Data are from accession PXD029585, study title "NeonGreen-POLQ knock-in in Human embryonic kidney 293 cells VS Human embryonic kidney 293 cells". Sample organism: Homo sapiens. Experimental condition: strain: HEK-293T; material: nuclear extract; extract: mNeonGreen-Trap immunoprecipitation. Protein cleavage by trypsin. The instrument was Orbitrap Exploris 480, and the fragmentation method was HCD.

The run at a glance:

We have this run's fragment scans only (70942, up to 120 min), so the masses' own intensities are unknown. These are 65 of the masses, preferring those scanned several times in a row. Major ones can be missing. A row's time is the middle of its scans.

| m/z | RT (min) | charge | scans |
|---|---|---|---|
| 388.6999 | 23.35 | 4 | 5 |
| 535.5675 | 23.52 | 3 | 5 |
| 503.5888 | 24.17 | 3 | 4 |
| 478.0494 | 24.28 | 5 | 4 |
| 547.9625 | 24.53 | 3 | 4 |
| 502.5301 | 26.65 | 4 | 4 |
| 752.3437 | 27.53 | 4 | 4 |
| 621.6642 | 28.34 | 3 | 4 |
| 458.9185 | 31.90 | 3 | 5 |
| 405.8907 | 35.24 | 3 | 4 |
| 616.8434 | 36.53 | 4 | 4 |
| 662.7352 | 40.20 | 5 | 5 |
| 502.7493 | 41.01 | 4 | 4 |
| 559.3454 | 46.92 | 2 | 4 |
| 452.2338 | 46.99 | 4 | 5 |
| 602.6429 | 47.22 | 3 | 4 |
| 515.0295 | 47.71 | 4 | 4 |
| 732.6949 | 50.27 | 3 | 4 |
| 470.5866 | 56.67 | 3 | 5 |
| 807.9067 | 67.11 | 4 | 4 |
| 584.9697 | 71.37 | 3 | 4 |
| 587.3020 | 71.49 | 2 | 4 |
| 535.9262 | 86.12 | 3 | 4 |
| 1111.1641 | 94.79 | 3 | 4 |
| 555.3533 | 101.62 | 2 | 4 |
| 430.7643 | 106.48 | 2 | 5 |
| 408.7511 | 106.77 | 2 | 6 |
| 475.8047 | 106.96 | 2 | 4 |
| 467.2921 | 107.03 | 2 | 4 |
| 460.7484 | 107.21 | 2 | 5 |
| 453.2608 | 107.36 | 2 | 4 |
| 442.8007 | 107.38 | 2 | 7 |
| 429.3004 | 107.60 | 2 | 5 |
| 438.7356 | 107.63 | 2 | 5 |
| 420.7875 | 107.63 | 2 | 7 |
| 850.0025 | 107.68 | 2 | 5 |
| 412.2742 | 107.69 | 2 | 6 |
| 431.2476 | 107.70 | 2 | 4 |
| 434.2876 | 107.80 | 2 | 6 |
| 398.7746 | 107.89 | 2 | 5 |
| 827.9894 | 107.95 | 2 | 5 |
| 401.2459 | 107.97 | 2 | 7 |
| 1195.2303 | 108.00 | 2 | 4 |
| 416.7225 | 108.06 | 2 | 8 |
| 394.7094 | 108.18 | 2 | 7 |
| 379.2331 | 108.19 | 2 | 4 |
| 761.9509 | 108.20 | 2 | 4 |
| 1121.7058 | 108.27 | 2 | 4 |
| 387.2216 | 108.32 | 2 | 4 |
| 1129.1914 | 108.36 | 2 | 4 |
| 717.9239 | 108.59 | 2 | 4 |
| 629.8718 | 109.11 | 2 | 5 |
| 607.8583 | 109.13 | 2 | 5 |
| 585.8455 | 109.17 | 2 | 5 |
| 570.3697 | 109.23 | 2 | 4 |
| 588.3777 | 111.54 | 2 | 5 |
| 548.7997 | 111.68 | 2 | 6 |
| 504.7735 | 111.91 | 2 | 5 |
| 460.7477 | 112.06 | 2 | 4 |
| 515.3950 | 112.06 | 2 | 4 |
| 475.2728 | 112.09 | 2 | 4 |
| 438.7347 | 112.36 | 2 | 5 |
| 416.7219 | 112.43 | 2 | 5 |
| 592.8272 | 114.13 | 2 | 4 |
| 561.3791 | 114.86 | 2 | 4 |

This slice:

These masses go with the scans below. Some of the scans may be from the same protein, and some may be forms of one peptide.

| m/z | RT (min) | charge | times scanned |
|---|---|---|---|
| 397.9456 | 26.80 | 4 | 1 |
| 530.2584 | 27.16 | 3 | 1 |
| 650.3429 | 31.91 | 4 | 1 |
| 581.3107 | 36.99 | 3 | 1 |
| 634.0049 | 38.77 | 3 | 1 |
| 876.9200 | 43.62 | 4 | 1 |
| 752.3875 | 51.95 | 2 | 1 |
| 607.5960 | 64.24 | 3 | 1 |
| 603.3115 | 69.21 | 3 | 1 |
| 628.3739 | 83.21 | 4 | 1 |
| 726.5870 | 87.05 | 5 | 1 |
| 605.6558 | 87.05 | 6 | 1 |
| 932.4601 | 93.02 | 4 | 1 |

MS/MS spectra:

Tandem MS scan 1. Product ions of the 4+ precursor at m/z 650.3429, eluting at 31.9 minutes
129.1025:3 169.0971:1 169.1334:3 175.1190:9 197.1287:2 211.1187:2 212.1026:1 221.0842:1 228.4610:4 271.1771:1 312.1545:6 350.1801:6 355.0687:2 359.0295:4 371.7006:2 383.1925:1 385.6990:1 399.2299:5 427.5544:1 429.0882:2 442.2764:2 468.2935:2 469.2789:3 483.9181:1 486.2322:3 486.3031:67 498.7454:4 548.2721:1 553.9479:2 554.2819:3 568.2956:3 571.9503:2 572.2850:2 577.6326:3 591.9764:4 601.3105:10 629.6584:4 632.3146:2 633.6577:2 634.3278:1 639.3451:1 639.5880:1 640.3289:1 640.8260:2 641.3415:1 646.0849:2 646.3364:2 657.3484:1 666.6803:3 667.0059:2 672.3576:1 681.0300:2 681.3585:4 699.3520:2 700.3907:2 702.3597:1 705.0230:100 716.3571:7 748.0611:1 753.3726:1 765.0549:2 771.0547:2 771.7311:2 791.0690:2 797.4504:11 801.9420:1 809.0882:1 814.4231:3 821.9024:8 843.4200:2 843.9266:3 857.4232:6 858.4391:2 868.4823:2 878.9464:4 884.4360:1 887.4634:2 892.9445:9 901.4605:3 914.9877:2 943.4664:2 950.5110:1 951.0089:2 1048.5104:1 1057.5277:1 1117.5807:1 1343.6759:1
What each peak is: y1 = 175.1190 | y4 = 486.3031 | y6 = 700.3907 | y7 = 797.4504 | y7 2+ = 399.2299 | y8 = 868.4823 | y15 2+ = 801.9420 | y17 2+ = 914.9877 | y18 2+ = 950.5110 | y21 3+ = 748.0611 | y22 3+ = 791.0690 | b4 = 486.2322 | b6 = 699.3520 | b6 2+ = 350.1801 | b7 2+ = 385.6990 | b9 2+ = 498.7454 | b11 2+ = 640.8260 | b11 3+ = 427.5544 | b15 3+ = 553.9479 | b16 3+ = 577.6326 | b17 2+ = 901.4605 | b17 3+ = 601.3105 | b18 3+ = 633.6577 | b19 3+ = 666.6803 | b20 3+ = 705.0230 | b22 3+ = 771.0547 | y2-NH3 = 271.1771 | y4-H2O = 468.2935 | y4-NH3 = 469.2789 | b2-NH3 = 211.1187 | b7-NH3 = 753.3726 | b11-NH3 2+ = 632.3146 | b13-NH3 2+ = 716.3571 | b15-NH3 2+ = 821.9024 | b16-NH3 2+ = 857.4232 | b17-NH3 2+ = 892.9445 | b20-NH3 2+ = 1048.5104 | p-NH3 4+ = 646.0849 | AP internal = 169.0971 | PV-CO internal = 169.1334 | PV internal = 197.1287 | PN internal = 212.1026 | PVD internal = 312.1545 | APVD internal = 383.1925 | b15 3+ isotope = 554.2819 | p-NH3 4+ isotope = 646.3364 | y18 2+ isotope = 951.0089
First choice: AREEGRAPEQRPAPNAAPVDPTLR (0.99)
Source protein: Parafibromin (CDC73, Q6P1J9)

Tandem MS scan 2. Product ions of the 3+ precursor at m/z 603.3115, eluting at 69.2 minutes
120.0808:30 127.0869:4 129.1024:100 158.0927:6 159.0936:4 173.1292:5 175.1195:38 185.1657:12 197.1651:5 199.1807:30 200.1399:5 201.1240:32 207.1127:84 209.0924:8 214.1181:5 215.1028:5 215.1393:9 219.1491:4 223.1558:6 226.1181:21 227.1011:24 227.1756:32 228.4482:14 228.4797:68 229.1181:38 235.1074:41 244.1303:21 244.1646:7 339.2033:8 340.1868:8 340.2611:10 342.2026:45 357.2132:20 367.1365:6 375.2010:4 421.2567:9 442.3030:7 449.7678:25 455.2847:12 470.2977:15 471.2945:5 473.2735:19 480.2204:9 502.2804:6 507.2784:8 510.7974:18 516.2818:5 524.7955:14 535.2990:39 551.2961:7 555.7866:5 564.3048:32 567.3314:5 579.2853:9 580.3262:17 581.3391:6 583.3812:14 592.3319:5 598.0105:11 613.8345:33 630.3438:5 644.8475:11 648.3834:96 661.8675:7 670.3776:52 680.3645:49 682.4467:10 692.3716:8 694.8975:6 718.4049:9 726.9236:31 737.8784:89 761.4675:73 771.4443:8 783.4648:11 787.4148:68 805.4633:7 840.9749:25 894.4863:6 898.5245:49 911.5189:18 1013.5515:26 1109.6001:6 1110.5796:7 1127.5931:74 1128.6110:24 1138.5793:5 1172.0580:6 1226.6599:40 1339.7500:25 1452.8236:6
What each peak is: y1 = 175.1195 | y8 2+ = 473.2735 | y10 2+ = 580.3262 | y11 2+ = 644.8475 | y12 2+ = 680.3645 | y13 2+ = 737.8784 | y14 2+ = 787.4148 | b2 = 235.1074 | y1-NH3 = 158.0927 | a2 = 207.1127 | imm(F) = 120.0808
First choice: SFVDAEVDVTRDIVSR (0.90)
Source protein: Parafibromin (CDC73, Q6P1J9)
Probably mixed in: KDILLVNDHLLNFVR (3+), giving b2 = 244.1303 | b3 = 357.2132 | y3 = 421.2567 | b4 = 470.2977 | y4 = 535.2990 | b5 = 583.3812 | y5 = 648.3834 | b6 = 682.4467 | y6 = 761.4675 | y7 = 898.5245 | b8 = 911.5189 | y8 = 1013.5515 | y9 = 1127.5931 | y10 = 1226.6599 | y11 = 1339.7500

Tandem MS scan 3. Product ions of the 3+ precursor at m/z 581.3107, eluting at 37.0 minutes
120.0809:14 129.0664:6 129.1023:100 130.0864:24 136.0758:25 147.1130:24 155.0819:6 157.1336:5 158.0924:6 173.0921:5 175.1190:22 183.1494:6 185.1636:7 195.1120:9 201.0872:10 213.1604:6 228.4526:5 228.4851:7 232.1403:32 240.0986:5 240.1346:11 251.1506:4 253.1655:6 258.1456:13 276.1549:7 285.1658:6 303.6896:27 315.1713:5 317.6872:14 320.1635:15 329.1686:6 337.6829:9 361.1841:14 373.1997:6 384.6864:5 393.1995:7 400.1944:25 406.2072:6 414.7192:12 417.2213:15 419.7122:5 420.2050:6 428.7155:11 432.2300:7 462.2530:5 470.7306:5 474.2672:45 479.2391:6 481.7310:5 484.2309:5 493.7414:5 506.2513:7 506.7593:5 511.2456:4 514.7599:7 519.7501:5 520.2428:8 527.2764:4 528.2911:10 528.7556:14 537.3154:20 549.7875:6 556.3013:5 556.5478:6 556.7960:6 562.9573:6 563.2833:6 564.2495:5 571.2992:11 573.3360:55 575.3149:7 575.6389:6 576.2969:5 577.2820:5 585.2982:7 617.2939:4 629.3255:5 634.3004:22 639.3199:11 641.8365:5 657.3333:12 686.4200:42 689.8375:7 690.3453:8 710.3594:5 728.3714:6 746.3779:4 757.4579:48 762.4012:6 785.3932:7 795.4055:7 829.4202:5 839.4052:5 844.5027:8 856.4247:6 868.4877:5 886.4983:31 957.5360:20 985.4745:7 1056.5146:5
What each peak is: y1 = 175.1190 | y2 = 232.1403 | y3 = 361.1841 | y4 = 474.2672 | y5 = 573.3360 | y6 = 686.4200 | y7 = 757.4579 | y8 = 886.4983 | y9 = 957.5360 | b2 = 285.1658 | b3 = 400.1944 | b4 = 528.2911 | b5 = 657.3333 | b5 2+ = 329.1686 | b6 = 785.3932 | b6 2+ = 393.1995 | b7 = 856.4247 | b7 2+ = 428.7155 | b8 = 985.4745 | b9 = 1056.5146 | b9 2+ = 528.7556 | b10 2+ = 585.2982 | y1-NH3 = 158.0924 | y5-NH3 = 556.3013 | y8-H2O = 868.4877 | b5-H2O = 639.3199 | b5-H2O 2+ = 320.1635 | b6-NH3 2+ = 384.6864 | b7-NH3 = 839.4052 | b7-H2O 2+ = 419.7122 | b7-NH3 2+ = 420.2050 | b8-H2O 2+ = 484.2309 | b9-H2O 2+ = 519.7501 | b9-NH3 2+ = 520.2428 | b10-H2O 2+ = 576.2969 | p-H2O 3+ = 575.3149 | p-NH3 3+ = 575.6389 | AE-CO internal = 173.0921 | LV-CO internal = 185.1636 | AE internal = 201.0872 | LV internal = 213.1604 | KE-H2O internal = 240.1346 | KE internal = 258.1456
First choice: RQDKEQAEALVLEGR (0.99)
Source protein: Zinc finger protein 142 (ZNF142, P52746)

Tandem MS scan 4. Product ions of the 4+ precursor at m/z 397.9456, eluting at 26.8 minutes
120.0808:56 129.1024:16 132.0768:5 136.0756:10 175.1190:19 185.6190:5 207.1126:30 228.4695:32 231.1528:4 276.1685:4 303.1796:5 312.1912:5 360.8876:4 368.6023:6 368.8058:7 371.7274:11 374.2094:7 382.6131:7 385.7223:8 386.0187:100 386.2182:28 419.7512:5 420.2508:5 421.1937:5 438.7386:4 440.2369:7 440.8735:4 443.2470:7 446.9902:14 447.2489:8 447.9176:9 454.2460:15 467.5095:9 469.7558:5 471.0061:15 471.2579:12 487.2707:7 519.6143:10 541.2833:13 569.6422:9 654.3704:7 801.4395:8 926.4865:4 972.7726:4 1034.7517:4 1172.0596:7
What each peak is: y1 = 175.1190 | y2 = 303.1796 | y3 = 440.2369 | y4 = 541.2833 | y5 = 654.3704 | y6 = 801.4395 | y7 2+ = 469.7558 | a2 = 207.1126 | imm(F) = 120.0808
First choice: SFNQSSHFITHQR (0.99)
Source protein: Zinc finger protein 774 (ZNF774, Q6NX45)

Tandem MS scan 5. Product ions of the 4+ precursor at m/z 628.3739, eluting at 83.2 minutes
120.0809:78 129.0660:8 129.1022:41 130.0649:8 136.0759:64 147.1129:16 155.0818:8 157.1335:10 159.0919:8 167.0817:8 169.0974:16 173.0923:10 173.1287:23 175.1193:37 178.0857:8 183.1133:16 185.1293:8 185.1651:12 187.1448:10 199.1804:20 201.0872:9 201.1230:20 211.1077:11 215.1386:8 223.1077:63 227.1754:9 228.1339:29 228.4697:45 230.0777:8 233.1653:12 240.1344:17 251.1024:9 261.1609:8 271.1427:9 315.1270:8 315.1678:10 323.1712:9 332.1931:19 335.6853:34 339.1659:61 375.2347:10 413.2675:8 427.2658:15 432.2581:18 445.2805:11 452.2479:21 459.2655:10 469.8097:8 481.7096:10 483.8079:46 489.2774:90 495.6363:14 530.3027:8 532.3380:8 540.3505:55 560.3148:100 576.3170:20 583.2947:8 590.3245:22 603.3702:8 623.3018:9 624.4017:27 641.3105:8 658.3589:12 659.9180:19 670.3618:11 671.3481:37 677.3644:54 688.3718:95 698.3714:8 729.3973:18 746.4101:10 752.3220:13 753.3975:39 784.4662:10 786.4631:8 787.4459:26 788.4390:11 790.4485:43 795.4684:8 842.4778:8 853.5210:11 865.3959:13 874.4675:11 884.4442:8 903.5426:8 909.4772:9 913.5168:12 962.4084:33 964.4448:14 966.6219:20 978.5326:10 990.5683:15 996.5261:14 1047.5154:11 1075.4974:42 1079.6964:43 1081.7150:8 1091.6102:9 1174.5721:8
What each peak is: y1 = 147.1129 | y3 = 332.1931 | y4 = 445.2805 | y5 = 576.3170 | y6 = 677.3644 | y7 = 790.4485 | y8 = 903.5426 | y9 = 990.5683 | y10 = 1091.6102 | b5 = 530.3027 | b8 = 853.5210 | b8 2+ = 427.2658 | b9 = 966.6219 | b9 2+ = 483.8079 | b10 = 1079.6964 | b10 2+ = 540.3505 | b12 2+ = 624.4017 | b13 2+ = 659.9180 | y1-H2O = 129.1022 | y2-NH3 = 201.1230 | y3-NH3 = 315.1678 | b2-NH3 = 169.0974 | b16-H2O 2+ = 795.4684 | PAA internal = 240.1344 | LITM internal = 459.2655
First choice: KGSRTPIIIIPAATTSLITMLNAK (0.99)
Source protein: Parafibromin (CDC73, Q6P1J9)

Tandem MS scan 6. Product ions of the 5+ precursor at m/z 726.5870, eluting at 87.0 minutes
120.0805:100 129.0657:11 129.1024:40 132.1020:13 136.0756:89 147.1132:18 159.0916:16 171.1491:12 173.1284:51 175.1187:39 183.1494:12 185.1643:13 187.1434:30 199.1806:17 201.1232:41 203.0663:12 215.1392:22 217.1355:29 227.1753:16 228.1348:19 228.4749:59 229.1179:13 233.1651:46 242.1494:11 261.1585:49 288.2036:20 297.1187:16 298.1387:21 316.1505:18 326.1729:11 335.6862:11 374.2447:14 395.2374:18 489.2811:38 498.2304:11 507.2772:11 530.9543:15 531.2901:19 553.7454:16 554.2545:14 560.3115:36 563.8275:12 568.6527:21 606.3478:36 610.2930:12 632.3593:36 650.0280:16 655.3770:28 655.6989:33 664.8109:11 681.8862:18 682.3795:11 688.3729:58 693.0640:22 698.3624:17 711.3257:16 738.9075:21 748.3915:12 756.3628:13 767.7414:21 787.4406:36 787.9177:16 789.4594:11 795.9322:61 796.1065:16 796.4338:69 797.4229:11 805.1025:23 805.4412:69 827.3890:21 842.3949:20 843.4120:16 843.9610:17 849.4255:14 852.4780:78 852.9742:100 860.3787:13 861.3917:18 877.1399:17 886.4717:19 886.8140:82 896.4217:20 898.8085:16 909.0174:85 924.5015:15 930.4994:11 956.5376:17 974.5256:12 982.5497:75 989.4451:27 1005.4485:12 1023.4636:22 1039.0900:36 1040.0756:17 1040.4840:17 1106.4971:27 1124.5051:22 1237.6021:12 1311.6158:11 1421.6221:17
What each peak is: y1 = 175.1187 | y6 = 789.4594 | y6 2+ = 395.2374 | y8 2+ = 507.2772 | y9 2+ = 563.8275 | y10 2+ = 632.3593 | y11 2+ = 681.8862 | y12 2+ = 738.9075 | y13 2+ = 795.9322 | y13 3+ = 530.9543 | y14 2+ = 852.4780 | y14 3+ = 568.6527 | y15 2+ = 909.0174 | y15 3+ = 606.3478 | y16 2+ = 982.5497 | y16 3+ = 655.3770 | y17 2+ = 1039.0900 | y17 3+ = 693.0640 | b7 = 860.3787 | b8 = 1023.4636 | b9 = 1124.5051 | b10 = 1237.6021 | y14-NH3 2+ = 843.9610 | b3-H2O = 297.1187 | b7-H2O = 842.3949 | b8-H2O = 1005.4485 | b9-H2O = 1106.4971 | b9-H2O 2+ = 553.7454 | b10-H2O 2+ = 610.2930 | b12-H2O = 1421.6221 | b12-H2O 2+ = 711.3257 | LDS-H2O internal = 298.1387 | LDS internal = 316.1505 | ILF internal = 374.2447 | imm(F) = 120.0805 | imm(Y) = 136.0756 | y13 3+ isotope = 531.2901 | y13 2+ isotope = 796.4338 | y14 2+ isotope = 852.9742
First choice: EGQPREYYTLDSILFLLNNVHLSHPVYVRR (0.99)
Source protein: Parafibromin (CDC73, Q6P1J9)

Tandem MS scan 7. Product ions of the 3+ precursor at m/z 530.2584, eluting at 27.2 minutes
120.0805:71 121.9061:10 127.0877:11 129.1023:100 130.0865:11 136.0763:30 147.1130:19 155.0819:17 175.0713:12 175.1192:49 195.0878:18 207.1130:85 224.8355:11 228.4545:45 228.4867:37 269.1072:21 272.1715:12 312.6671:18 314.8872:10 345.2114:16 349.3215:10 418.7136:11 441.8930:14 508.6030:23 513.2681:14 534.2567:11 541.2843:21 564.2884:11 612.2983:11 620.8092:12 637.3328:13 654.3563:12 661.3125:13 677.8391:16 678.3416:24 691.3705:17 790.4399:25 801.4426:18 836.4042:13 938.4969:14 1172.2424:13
The same neutral mass as scan 4, in a different charge state and at about the same time. Recurring here: scan 4's y1, y4, y5 and y6.
What each peak is: y1 = 175.1192 | y4 = 541.2843 | y5 = 654.3563 | y6 = 801.4426 | y7 = 938.4969 | y8 2+ = 513.2681 | y10 2+ = 620.8092 | y11 2+ = 677.8391 | y5-NH3 = 637.3328 | y10-NH3 2+ = 612.2983 | a2 = 207.1130 | imm(F) = 120.0805 | y11 2+ isotope = 678.3416
First choice: SFNQSSHFITHQR (0.99)
Source protein: Zinc finger protein 774 (ZNF774, Q6NX45)

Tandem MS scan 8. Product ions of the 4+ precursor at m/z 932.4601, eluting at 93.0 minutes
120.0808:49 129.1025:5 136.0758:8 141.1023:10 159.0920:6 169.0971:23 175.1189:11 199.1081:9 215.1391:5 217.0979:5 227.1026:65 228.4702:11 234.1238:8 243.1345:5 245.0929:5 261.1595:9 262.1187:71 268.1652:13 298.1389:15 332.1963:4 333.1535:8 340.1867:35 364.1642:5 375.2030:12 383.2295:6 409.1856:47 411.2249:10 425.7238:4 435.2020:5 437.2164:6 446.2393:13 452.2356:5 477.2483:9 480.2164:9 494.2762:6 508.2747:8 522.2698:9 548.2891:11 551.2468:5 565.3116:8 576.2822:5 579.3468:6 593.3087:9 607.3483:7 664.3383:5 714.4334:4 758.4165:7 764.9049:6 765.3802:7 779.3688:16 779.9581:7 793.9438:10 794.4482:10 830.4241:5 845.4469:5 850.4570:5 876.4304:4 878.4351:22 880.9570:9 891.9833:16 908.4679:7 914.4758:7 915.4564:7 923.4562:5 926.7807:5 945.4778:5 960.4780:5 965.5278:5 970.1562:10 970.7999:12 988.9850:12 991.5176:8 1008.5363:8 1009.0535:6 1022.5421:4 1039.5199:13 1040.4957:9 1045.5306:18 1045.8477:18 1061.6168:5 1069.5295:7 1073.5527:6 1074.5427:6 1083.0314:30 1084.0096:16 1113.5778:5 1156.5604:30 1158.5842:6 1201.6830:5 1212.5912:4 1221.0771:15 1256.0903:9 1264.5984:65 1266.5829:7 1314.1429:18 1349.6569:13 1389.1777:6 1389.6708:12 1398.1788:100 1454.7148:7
What each peak is: y1 = 175.1189 | y10 = 1061.6168 | y15 2+ = 764.9049 | y16 2+ = 830.4241 | y17 2+ = 880.9570 | y18 2+ = 945.4778 | y19 2+ = 988.9850 | y20 2+ = 1039.5199 | y21 2+ = 1083.0314 | y22 2+ = 1156.5604 | y23 2+ = 1221.0771 | y24 2+ = 1264.5984 | y25 2+ = 1314.1429 | y25 3+ = 876.4304 | y26 2+ = 1349.6569 | y27 2+ = 1398.1788 | y28 2+ = 1454.7148 | y28 3+ = 970.1562 | y30 3+ = 1045.5306 | b2 = 262.1187 | b3 = 409.1856 | b4 = 522.2698 | b5 = 593.3087 | y24-NH3 2+ = 1256.0903 | y27-H2O 2+ = 1389.1777 | y27-NH3 2+ = 1389.6708 | b2-NH3 = 245.0929 | b5-NH3 = 576.2822 | b8-H2O = 914.4758 | b8-NH3 = 915.4564 | a2 = 234.1238 | a4 = 494.2762 | a5 = 565.3116 | AP-CO internal = 141.1023 | AP internal = 169.0971 | PE-CO internal = 199.1081 | EL-CO internal = 215.1391 | PE internal = 227.1026 | EL internal = 243.1345 | FL internal = 261.1595 | PAV internal = 268.1652 | APE internal = 298.1389 | FLA internal = 332.1963 | PEL internal = 340.1867 | NFL internal = 375.2030 | LAPE internal = 411.2249 | NFLA internal = 446.2393 | PELPA internal = 508.2747 | PELPAV internal = 607.3483 | imm(F) = 120.0808
First choice: FNFLAPELPAVSEFSTSETMGHSADRLAAAFAVSR (0.99)
Source protein: Trifunctional enzyme subunit beta, mitochondrial (HADHB, P55084)

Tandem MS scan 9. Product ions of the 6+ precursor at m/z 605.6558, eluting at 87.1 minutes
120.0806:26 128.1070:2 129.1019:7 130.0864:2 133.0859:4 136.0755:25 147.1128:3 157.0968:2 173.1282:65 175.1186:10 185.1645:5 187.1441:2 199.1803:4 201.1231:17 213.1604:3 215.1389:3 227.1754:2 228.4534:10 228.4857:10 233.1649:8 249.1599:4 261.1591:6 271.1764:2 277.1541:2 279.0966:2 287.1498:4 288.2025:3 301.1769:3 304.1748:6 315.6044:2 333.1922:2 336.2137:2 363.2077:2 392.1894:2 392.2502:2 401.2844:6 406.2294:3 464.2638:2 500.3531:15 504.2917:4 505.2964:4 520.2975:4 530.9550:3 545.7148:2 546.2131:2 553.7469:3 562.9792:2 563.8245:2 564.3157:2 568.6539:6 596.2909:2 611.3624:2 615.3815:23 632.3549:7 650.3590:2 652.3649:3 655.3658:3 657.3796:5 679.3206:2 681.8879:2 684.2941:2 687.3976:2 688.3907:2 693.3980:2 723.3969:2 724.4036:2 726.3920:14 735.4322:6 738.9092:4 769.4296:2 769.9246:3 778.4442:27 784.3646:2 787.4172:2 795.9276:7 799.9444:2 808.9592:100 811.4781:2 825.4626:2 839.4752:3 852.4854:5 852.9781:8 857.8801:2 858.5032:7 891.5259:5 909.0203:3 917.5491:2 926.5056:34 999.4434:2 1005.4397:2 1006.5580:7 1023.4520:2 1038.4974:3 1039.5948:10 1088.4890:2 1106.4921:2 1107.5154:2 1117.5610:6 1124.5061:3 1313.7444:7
Same neutral mass as scan 6, in a different charge state and at about the same time. Recurring here: that scan's y11 2+, y12 2+, y13 2+, y13 3+, y14 2+, y14 3+, y15 2+ and y16 3+.
What each peak is: y1 = 175.1186 | y9 2+ = 563.8245 | y10 2+ = 632.3549 | y11 2+ = 681.8879 | y12 2+ = 738.9092 | y13 2+ = 795.9276 | y13 3+ = 530.9550 | y14 2+ = 852.4854 | y14 3+ = 568.6539 | y15 2+ = 909.0203 | y16 3+ = 655.3658 | b8 = 1023.4520 | b9 = 1124.5061 | y13-NH3 2+ = 787.4172 | b6-H2O = 679.3206 | b8-H2O = 1005.4397 | b9-H2O = 1106.4921 | b9-H2O 2+ = 553.7469 | imm(F) = 120.0806 | imm(Y) = 136.0755
First choice: EGQPREYYTLDSILFLLNNVHLSHPVYVRR (0.90)
Source protein: Parafibromin (CDC73, Q6P1J9)
Probably mixed in: TVFRPPLDIYDVLIR (3+), giving b2 = 201.1231 | y2 = 288.2025 | y3 = 401.2844 | y4 = 500.3531 | b4 = 504.2917 | y5 = 615.3815 | y6 = 778.4442 | b7 = 811.4781 | y7 = 891.5259 | b8 = 926.5056 | y8 = 1006.5580 | b9 = 1039.5948 | y11 = 1313.7444

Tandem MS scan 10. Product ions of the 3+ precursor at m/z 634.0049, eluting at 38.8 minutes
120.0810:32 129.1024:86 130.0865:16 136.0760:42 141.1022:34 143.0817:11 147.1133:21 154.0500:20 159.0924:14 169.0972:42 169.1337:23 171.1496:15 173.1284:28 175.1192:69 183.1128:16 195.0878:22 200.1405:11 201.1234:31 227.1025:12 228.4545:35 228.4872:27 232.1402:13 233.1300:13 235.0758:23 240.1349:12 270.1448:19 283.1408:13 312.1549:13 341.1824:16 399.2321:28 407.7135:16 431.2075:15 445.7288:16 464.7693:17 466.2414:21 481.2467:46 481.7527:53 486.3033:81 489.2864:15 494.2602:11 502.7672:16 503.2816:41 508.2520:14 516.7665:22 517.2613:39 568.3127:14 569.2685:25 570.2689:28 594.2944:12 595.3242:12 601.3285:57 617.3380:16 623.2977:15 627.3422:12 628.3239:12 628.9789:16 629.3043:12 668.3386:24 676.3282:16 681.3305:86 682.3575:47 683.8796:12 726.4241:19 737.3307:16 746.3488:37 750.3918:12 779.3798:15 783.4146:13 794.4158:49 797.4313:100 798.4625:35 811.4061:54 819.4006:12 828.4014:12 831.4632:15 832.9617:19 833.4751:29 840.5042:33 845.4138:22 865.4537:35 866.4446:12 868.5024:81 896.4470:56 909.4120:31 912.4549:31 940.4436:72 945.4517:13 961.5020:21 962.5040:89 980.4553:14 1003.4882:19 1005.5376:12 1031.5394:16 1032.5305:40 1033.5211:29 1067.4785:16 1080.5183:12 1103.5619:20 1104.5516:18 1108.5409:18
Relative to scan 1, the neutral mass is about 698.35 Da lighter. Recurring here: scan 1's y1, y4, y7 2+ and y8.
What each peak is: y1 = 175.1192 | y4 = 486.3033 | y5 = 601.3285 | y7 2+ = 399.2321 | y8 = 868.5024 | b2 = 169.0972 | b7 = 750.3918 | b9 = 961.5020 | b9 2+ = 481.2467 | b10 = 1032.5305 | b10 2+ = 516.7665 | b11 = 1103.5619 | b5-NH3 2+ = 283.1408 | b10-NH3 2+ = 508.2520 | a2 = 141.1022 | a3 = 270.1448 | p-NH3 3+ = 628.3239 | AAP internal = 240.1349 | PVD internal = 312.1549 | b9 2+ isotope = 481.7527
First choice: APEQRPAPNAAPVDPTLR (0.90)
Source protein: Parafibromin (CDC73, Q6P1J9)
Probably mixed in: LRGPSGGGEEPALSQYQR (3+), giving y3 = 466.2414 | y5 = 681.3305 | y6 = 794.4158 | b9 = 811.4061 | y7 = 865.4537 | y8 = 962.5040 | b12 = 1108.5409

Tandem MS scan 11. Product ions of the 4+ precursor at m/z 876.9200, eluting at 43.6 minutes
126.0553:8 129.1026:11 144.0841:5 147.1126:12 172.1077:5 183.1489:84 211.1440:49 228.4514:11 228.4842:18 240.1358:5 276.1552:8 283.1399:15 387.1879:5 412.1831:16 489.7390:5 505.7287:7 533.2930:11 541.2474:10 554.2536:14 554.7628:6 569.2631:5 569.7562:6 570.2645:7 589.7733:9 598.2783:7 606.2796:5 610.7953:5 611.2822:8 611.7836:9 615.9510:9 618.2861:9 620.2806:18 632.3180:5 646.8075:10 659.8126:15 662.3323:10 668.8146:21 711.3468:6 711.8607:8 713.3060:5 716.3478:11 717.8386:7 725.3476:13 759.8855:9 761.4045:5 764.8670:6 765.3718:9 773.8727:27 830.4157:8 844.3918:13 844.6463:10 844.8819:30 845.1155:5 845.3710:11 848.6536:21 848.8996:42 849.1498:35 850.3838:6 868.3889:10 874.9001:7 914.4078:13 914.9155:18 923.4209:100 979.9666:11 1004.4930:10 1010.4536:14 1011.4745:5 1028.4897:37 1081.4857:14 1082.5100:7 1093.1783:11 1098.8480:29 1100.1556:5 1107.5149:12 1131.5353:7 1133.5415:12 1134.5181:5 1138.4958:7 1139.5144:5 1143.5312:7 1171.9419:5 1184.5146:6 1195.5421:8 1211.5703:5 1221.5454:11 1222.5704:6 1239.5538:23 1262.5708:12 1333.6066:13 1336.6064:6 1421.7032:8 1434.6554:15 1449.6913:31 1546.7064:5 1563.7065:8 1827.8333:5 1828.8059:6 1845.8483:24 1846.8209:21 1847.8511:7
What each peak is: y1 = 147.1126 | y2 = 276.1552 | y4 = 533.2930 | y5 = 662.3323 | y6 = 761.4045 | y8 = 1004.4930 | y9 = 1133.5415 | y10 = 1262.5708 | y11 = 1333.6066 | y12 = 1434.6554 | y12 2+ = 717.8386 | y13 = 1563.7065 | y15 2+ = 874.9001 | y16 = 1845.8483 | y16 2+ = 923.4209 | y16 3+ = 615.9510 | y17 2+ = 979.9666 | y18 2+ = 1028.4897 | y20 2+ = 1107.5149 | y30 3+ = 1098.8480 | y31 4+ = 848.6536 | b2 = 211.1440 | b11 2+ = 610.7953 | b14 = 1449.6913 | b14 2+ = 725.3476 | b15 2+ = 773.8727 | b16 2+ = 830.4157 | y1-H2O = 129.1026 | y3-H2O = 387.1879 | y13-NH3 = 1546.7064 | y16-H2O = 1827.8333 | y16-NH3 = 1828.8059 | y16-H2O 2+ = 914.4078 | y16-NH3 2+ = 914.9155 | y21-NH3 2+ = 1134.5181 | b14-H2O 2+ = 716.3478 | b15-H2O 2+ = 764.8670 | b15-NH3 2+ = 765.3718 | a2 = 183.1489 | a14 = 1421.7032 | PGQ internal = 283.1399 | PGQE internal = 412.1831 | y31 4+ isotope = 848.8996 | y31 4+ 2nd isotope = 849.1498
First choice: LPPGEREPSQEAGTPLPGQETAEEENVEKEEK (0.99)
Source protein: Zinc finger protein 142 (ZNF142, P52746)

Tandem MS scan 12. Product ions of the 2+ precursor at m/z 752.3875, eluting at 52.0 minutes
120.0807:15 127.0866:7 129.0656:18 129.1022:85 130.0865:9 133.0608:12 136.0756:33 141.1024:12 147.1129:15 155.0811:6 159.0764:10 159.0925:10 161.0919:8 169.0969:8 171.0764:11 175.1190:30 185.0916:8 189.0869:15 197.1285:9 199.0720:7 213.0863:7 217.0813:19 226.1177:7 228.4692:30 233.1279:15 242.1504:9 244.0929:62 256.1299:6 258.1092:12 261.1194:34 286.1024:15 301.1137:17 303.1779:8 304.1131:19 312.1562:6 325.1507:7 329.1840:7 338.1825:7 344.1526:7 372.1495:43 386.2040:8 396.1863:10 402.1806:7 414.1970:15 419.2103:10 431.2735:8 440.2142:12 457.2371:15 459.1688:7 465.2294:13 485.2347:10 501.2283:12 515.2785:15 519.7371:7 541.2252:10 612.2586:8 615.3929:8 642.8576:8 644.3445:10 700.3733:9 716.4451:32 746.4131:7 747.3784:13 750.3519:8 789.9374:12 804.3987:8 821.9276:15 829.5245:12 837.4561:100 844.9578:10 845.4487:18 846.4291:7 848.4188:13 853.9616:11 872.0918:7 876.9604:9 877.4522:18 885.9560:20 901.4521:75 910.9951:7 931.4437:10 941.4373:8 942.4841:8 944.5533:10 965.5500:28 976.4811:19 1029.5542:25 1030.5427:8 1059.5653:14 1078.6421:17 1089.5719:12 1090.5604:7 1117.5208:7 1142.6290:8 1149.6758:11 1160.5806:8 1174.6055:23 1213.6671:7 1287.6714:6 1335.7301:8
What each peak is: y1 = 175.1190 | y2 = 303.1779 | y3 = 431.2735 | y5 = 615.3929 | y6 = 716.4451 | y7 = 829.5245 | y8 = 944.5533 | y9 = 1059.5653 | y10 = 1174.6055 | y11 = 1287.6714 | y11 2+ = 644.3445 | b2 = 217.0813 | b2-H2O = 199.0720 | b3-H2O = 312.1562 | a2 = 189.0869
First choice: TDLDDDITALKQR (0.90)
Source protein: Parafibromin (CDC73, Q6P1J9)

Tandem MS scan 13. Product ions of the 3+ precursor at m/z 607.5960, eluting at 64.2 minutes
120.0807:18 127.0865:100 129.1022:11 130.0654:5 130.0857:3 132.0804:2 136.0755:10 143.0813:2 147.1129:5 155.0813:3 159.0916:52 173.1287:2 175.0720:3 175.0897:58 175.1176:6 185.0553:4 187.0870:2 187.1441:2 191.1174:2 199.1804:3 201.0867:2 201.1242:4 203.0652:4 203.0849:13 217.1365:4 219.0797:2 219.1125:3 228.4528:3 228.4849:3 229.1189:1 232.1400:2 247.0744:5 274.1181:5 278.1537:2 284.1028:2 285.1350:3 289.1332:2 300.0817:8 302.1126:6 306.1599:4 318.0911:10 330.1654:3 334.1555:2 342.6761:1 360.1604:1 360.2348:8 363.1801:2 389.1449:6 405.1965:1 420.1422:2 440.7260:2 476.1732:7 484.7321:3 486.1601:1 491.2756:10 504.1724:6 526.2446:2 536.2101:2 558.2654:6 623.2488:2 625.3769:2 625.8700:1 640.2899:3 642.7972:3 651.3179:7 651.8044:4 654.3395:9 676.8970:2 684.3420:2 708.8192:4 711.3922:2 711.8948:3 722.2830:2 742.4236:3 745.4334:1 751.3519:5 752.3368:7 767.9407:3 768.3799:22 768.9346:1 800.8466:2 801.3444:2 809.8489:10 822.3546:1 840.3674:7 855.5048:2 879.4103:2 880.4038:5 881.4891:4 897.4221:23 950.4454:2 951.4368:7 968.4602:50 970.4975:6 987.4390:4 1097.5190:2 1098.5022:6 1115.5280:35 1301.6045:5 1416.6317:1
What each peak is: y1 = 147.1129 | y3 = 360.2348 | y4 = 491.2756 | y5 = 654.3395 | y6 = 768.3799 | y7 = 897.4221 | y8 = 968.4602 | y8 2+ = 484.7321 | y9 = 1115.5280 | y9 2+ = 558.2654 | y10 = 1301.6045 | y11 = 1416.6317 | y11 2+ = 708.8192 | y12 2+ = 752.3368 | y13 2+ = 809.8489 | b2 = 203.0849 | y1-H2O = 129.1022 | y1-NH3 = 130.0857 | y6-NH3 = 751.3519 | y7-H2O = 879.4103 | y7-NH3 = 880.4038 | y8-H2O = 950.4454 | y8-NH3 = 951.4368 | y9-H2O = 1097.5190 | y9-NH3 = 1098.5022 | y10-NH3 2+ = 642.7972 | y13-H2O 2+ = 800.8466 | y13-NH3 2+ = 801.3444 | a2 = 175.0897 | DS-CO internal = 175.0720 | DS-H2O internal = 185.0553 | FA-CO internal = 191.1174 | AE internal = 201.0867 | DS internal = 203.0652 | MD-CO internal = 219.0797 | FA internal = 219.1125 | MD internal = 247.0744 | DW-CO internal = 274.1181 | DSD-H2O internal = 300.0817 | DW internal = 302.1126 | WF-CO internal = 306.1599 | DSD internal = 318.0911 | WF internal = 334.1555 | SDW internal = 389.1449 | DSDW internal = 504.1724 | SDWF internal = 536.2101 | imm(F) = 120.0807 | imm(Y) = 136.0755 | imm(W) = 159.0916
First choice: AMDSDWFAENYMGRK (0.99)
Source protein: Trifunctional enzyme subunit beta, mitochondrial (HADHB, P55084)

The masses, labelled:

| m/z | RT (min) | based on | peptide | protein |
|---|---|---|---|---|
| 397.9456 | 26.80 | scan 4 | SFNQSSHFITHQR | ZNF774 |
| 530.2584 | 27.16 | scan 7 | SFNQSSHFITHQR | ZNF774 |
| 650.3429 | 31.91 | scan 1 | AREEGRAPEQRPAPNAAPVDPTLR | CDC73 |
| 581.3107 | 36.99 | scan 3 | RQDKEQAEALVLEGR | ZNF142 |
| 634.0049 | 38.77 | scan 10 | APEQRPAPNAAPVDPTLR | CDC73 |
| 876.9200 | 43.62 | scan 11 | LPPGEREPSQEAGTPLPGQETAEEENVEKEEK | ZNF142 |
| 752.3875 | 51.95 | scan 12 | TDLDDDITALKQR | CDC73 |
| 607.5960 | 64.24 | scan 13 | AMDSDWFAENYMGRK | HADHB |
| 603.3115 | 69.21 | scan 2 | SFVDAEVDVTRDIVSR | CDC73 |
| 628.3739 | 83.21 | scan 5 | KGSRTPIIIIPAATTSLITMLNAK | CDC73 |
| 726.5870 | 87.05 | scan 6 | EGQPREYYTLDSILFLLNNVHLSHPVYVRR | CDC73 |
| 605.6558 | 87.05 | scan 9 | EGQPREYYTLDSILFLLNNVHLSHPVYVRR | CDC73 |
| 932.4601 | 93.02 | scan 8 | FNFLAPELPAVSEFSTSETMGHSADRLAAAFAVSR | HADHB |

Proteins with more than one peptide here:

- Scans 1, 2, 5, 6, 9, 10 and 12: 6 peptides of Parafibromin (CDC73, Q6P1J9). These scans cover residues 48-77, 199-227, 258-281 and 355-378 of its 531 residues.
- Scans 3 and 11: 2 peptides of Zinc finger protein 142 (ZNF142, P52746). These scans cover residues 97-128 and 809-823 of its 1687 residues.
- Scans 8 and 13: 2 peptides of Trifunctional enzyme subunit beta, mitochondrial (HADHB, P55084). These scans cover residues 204-238 and 392-406 of its 474 residues.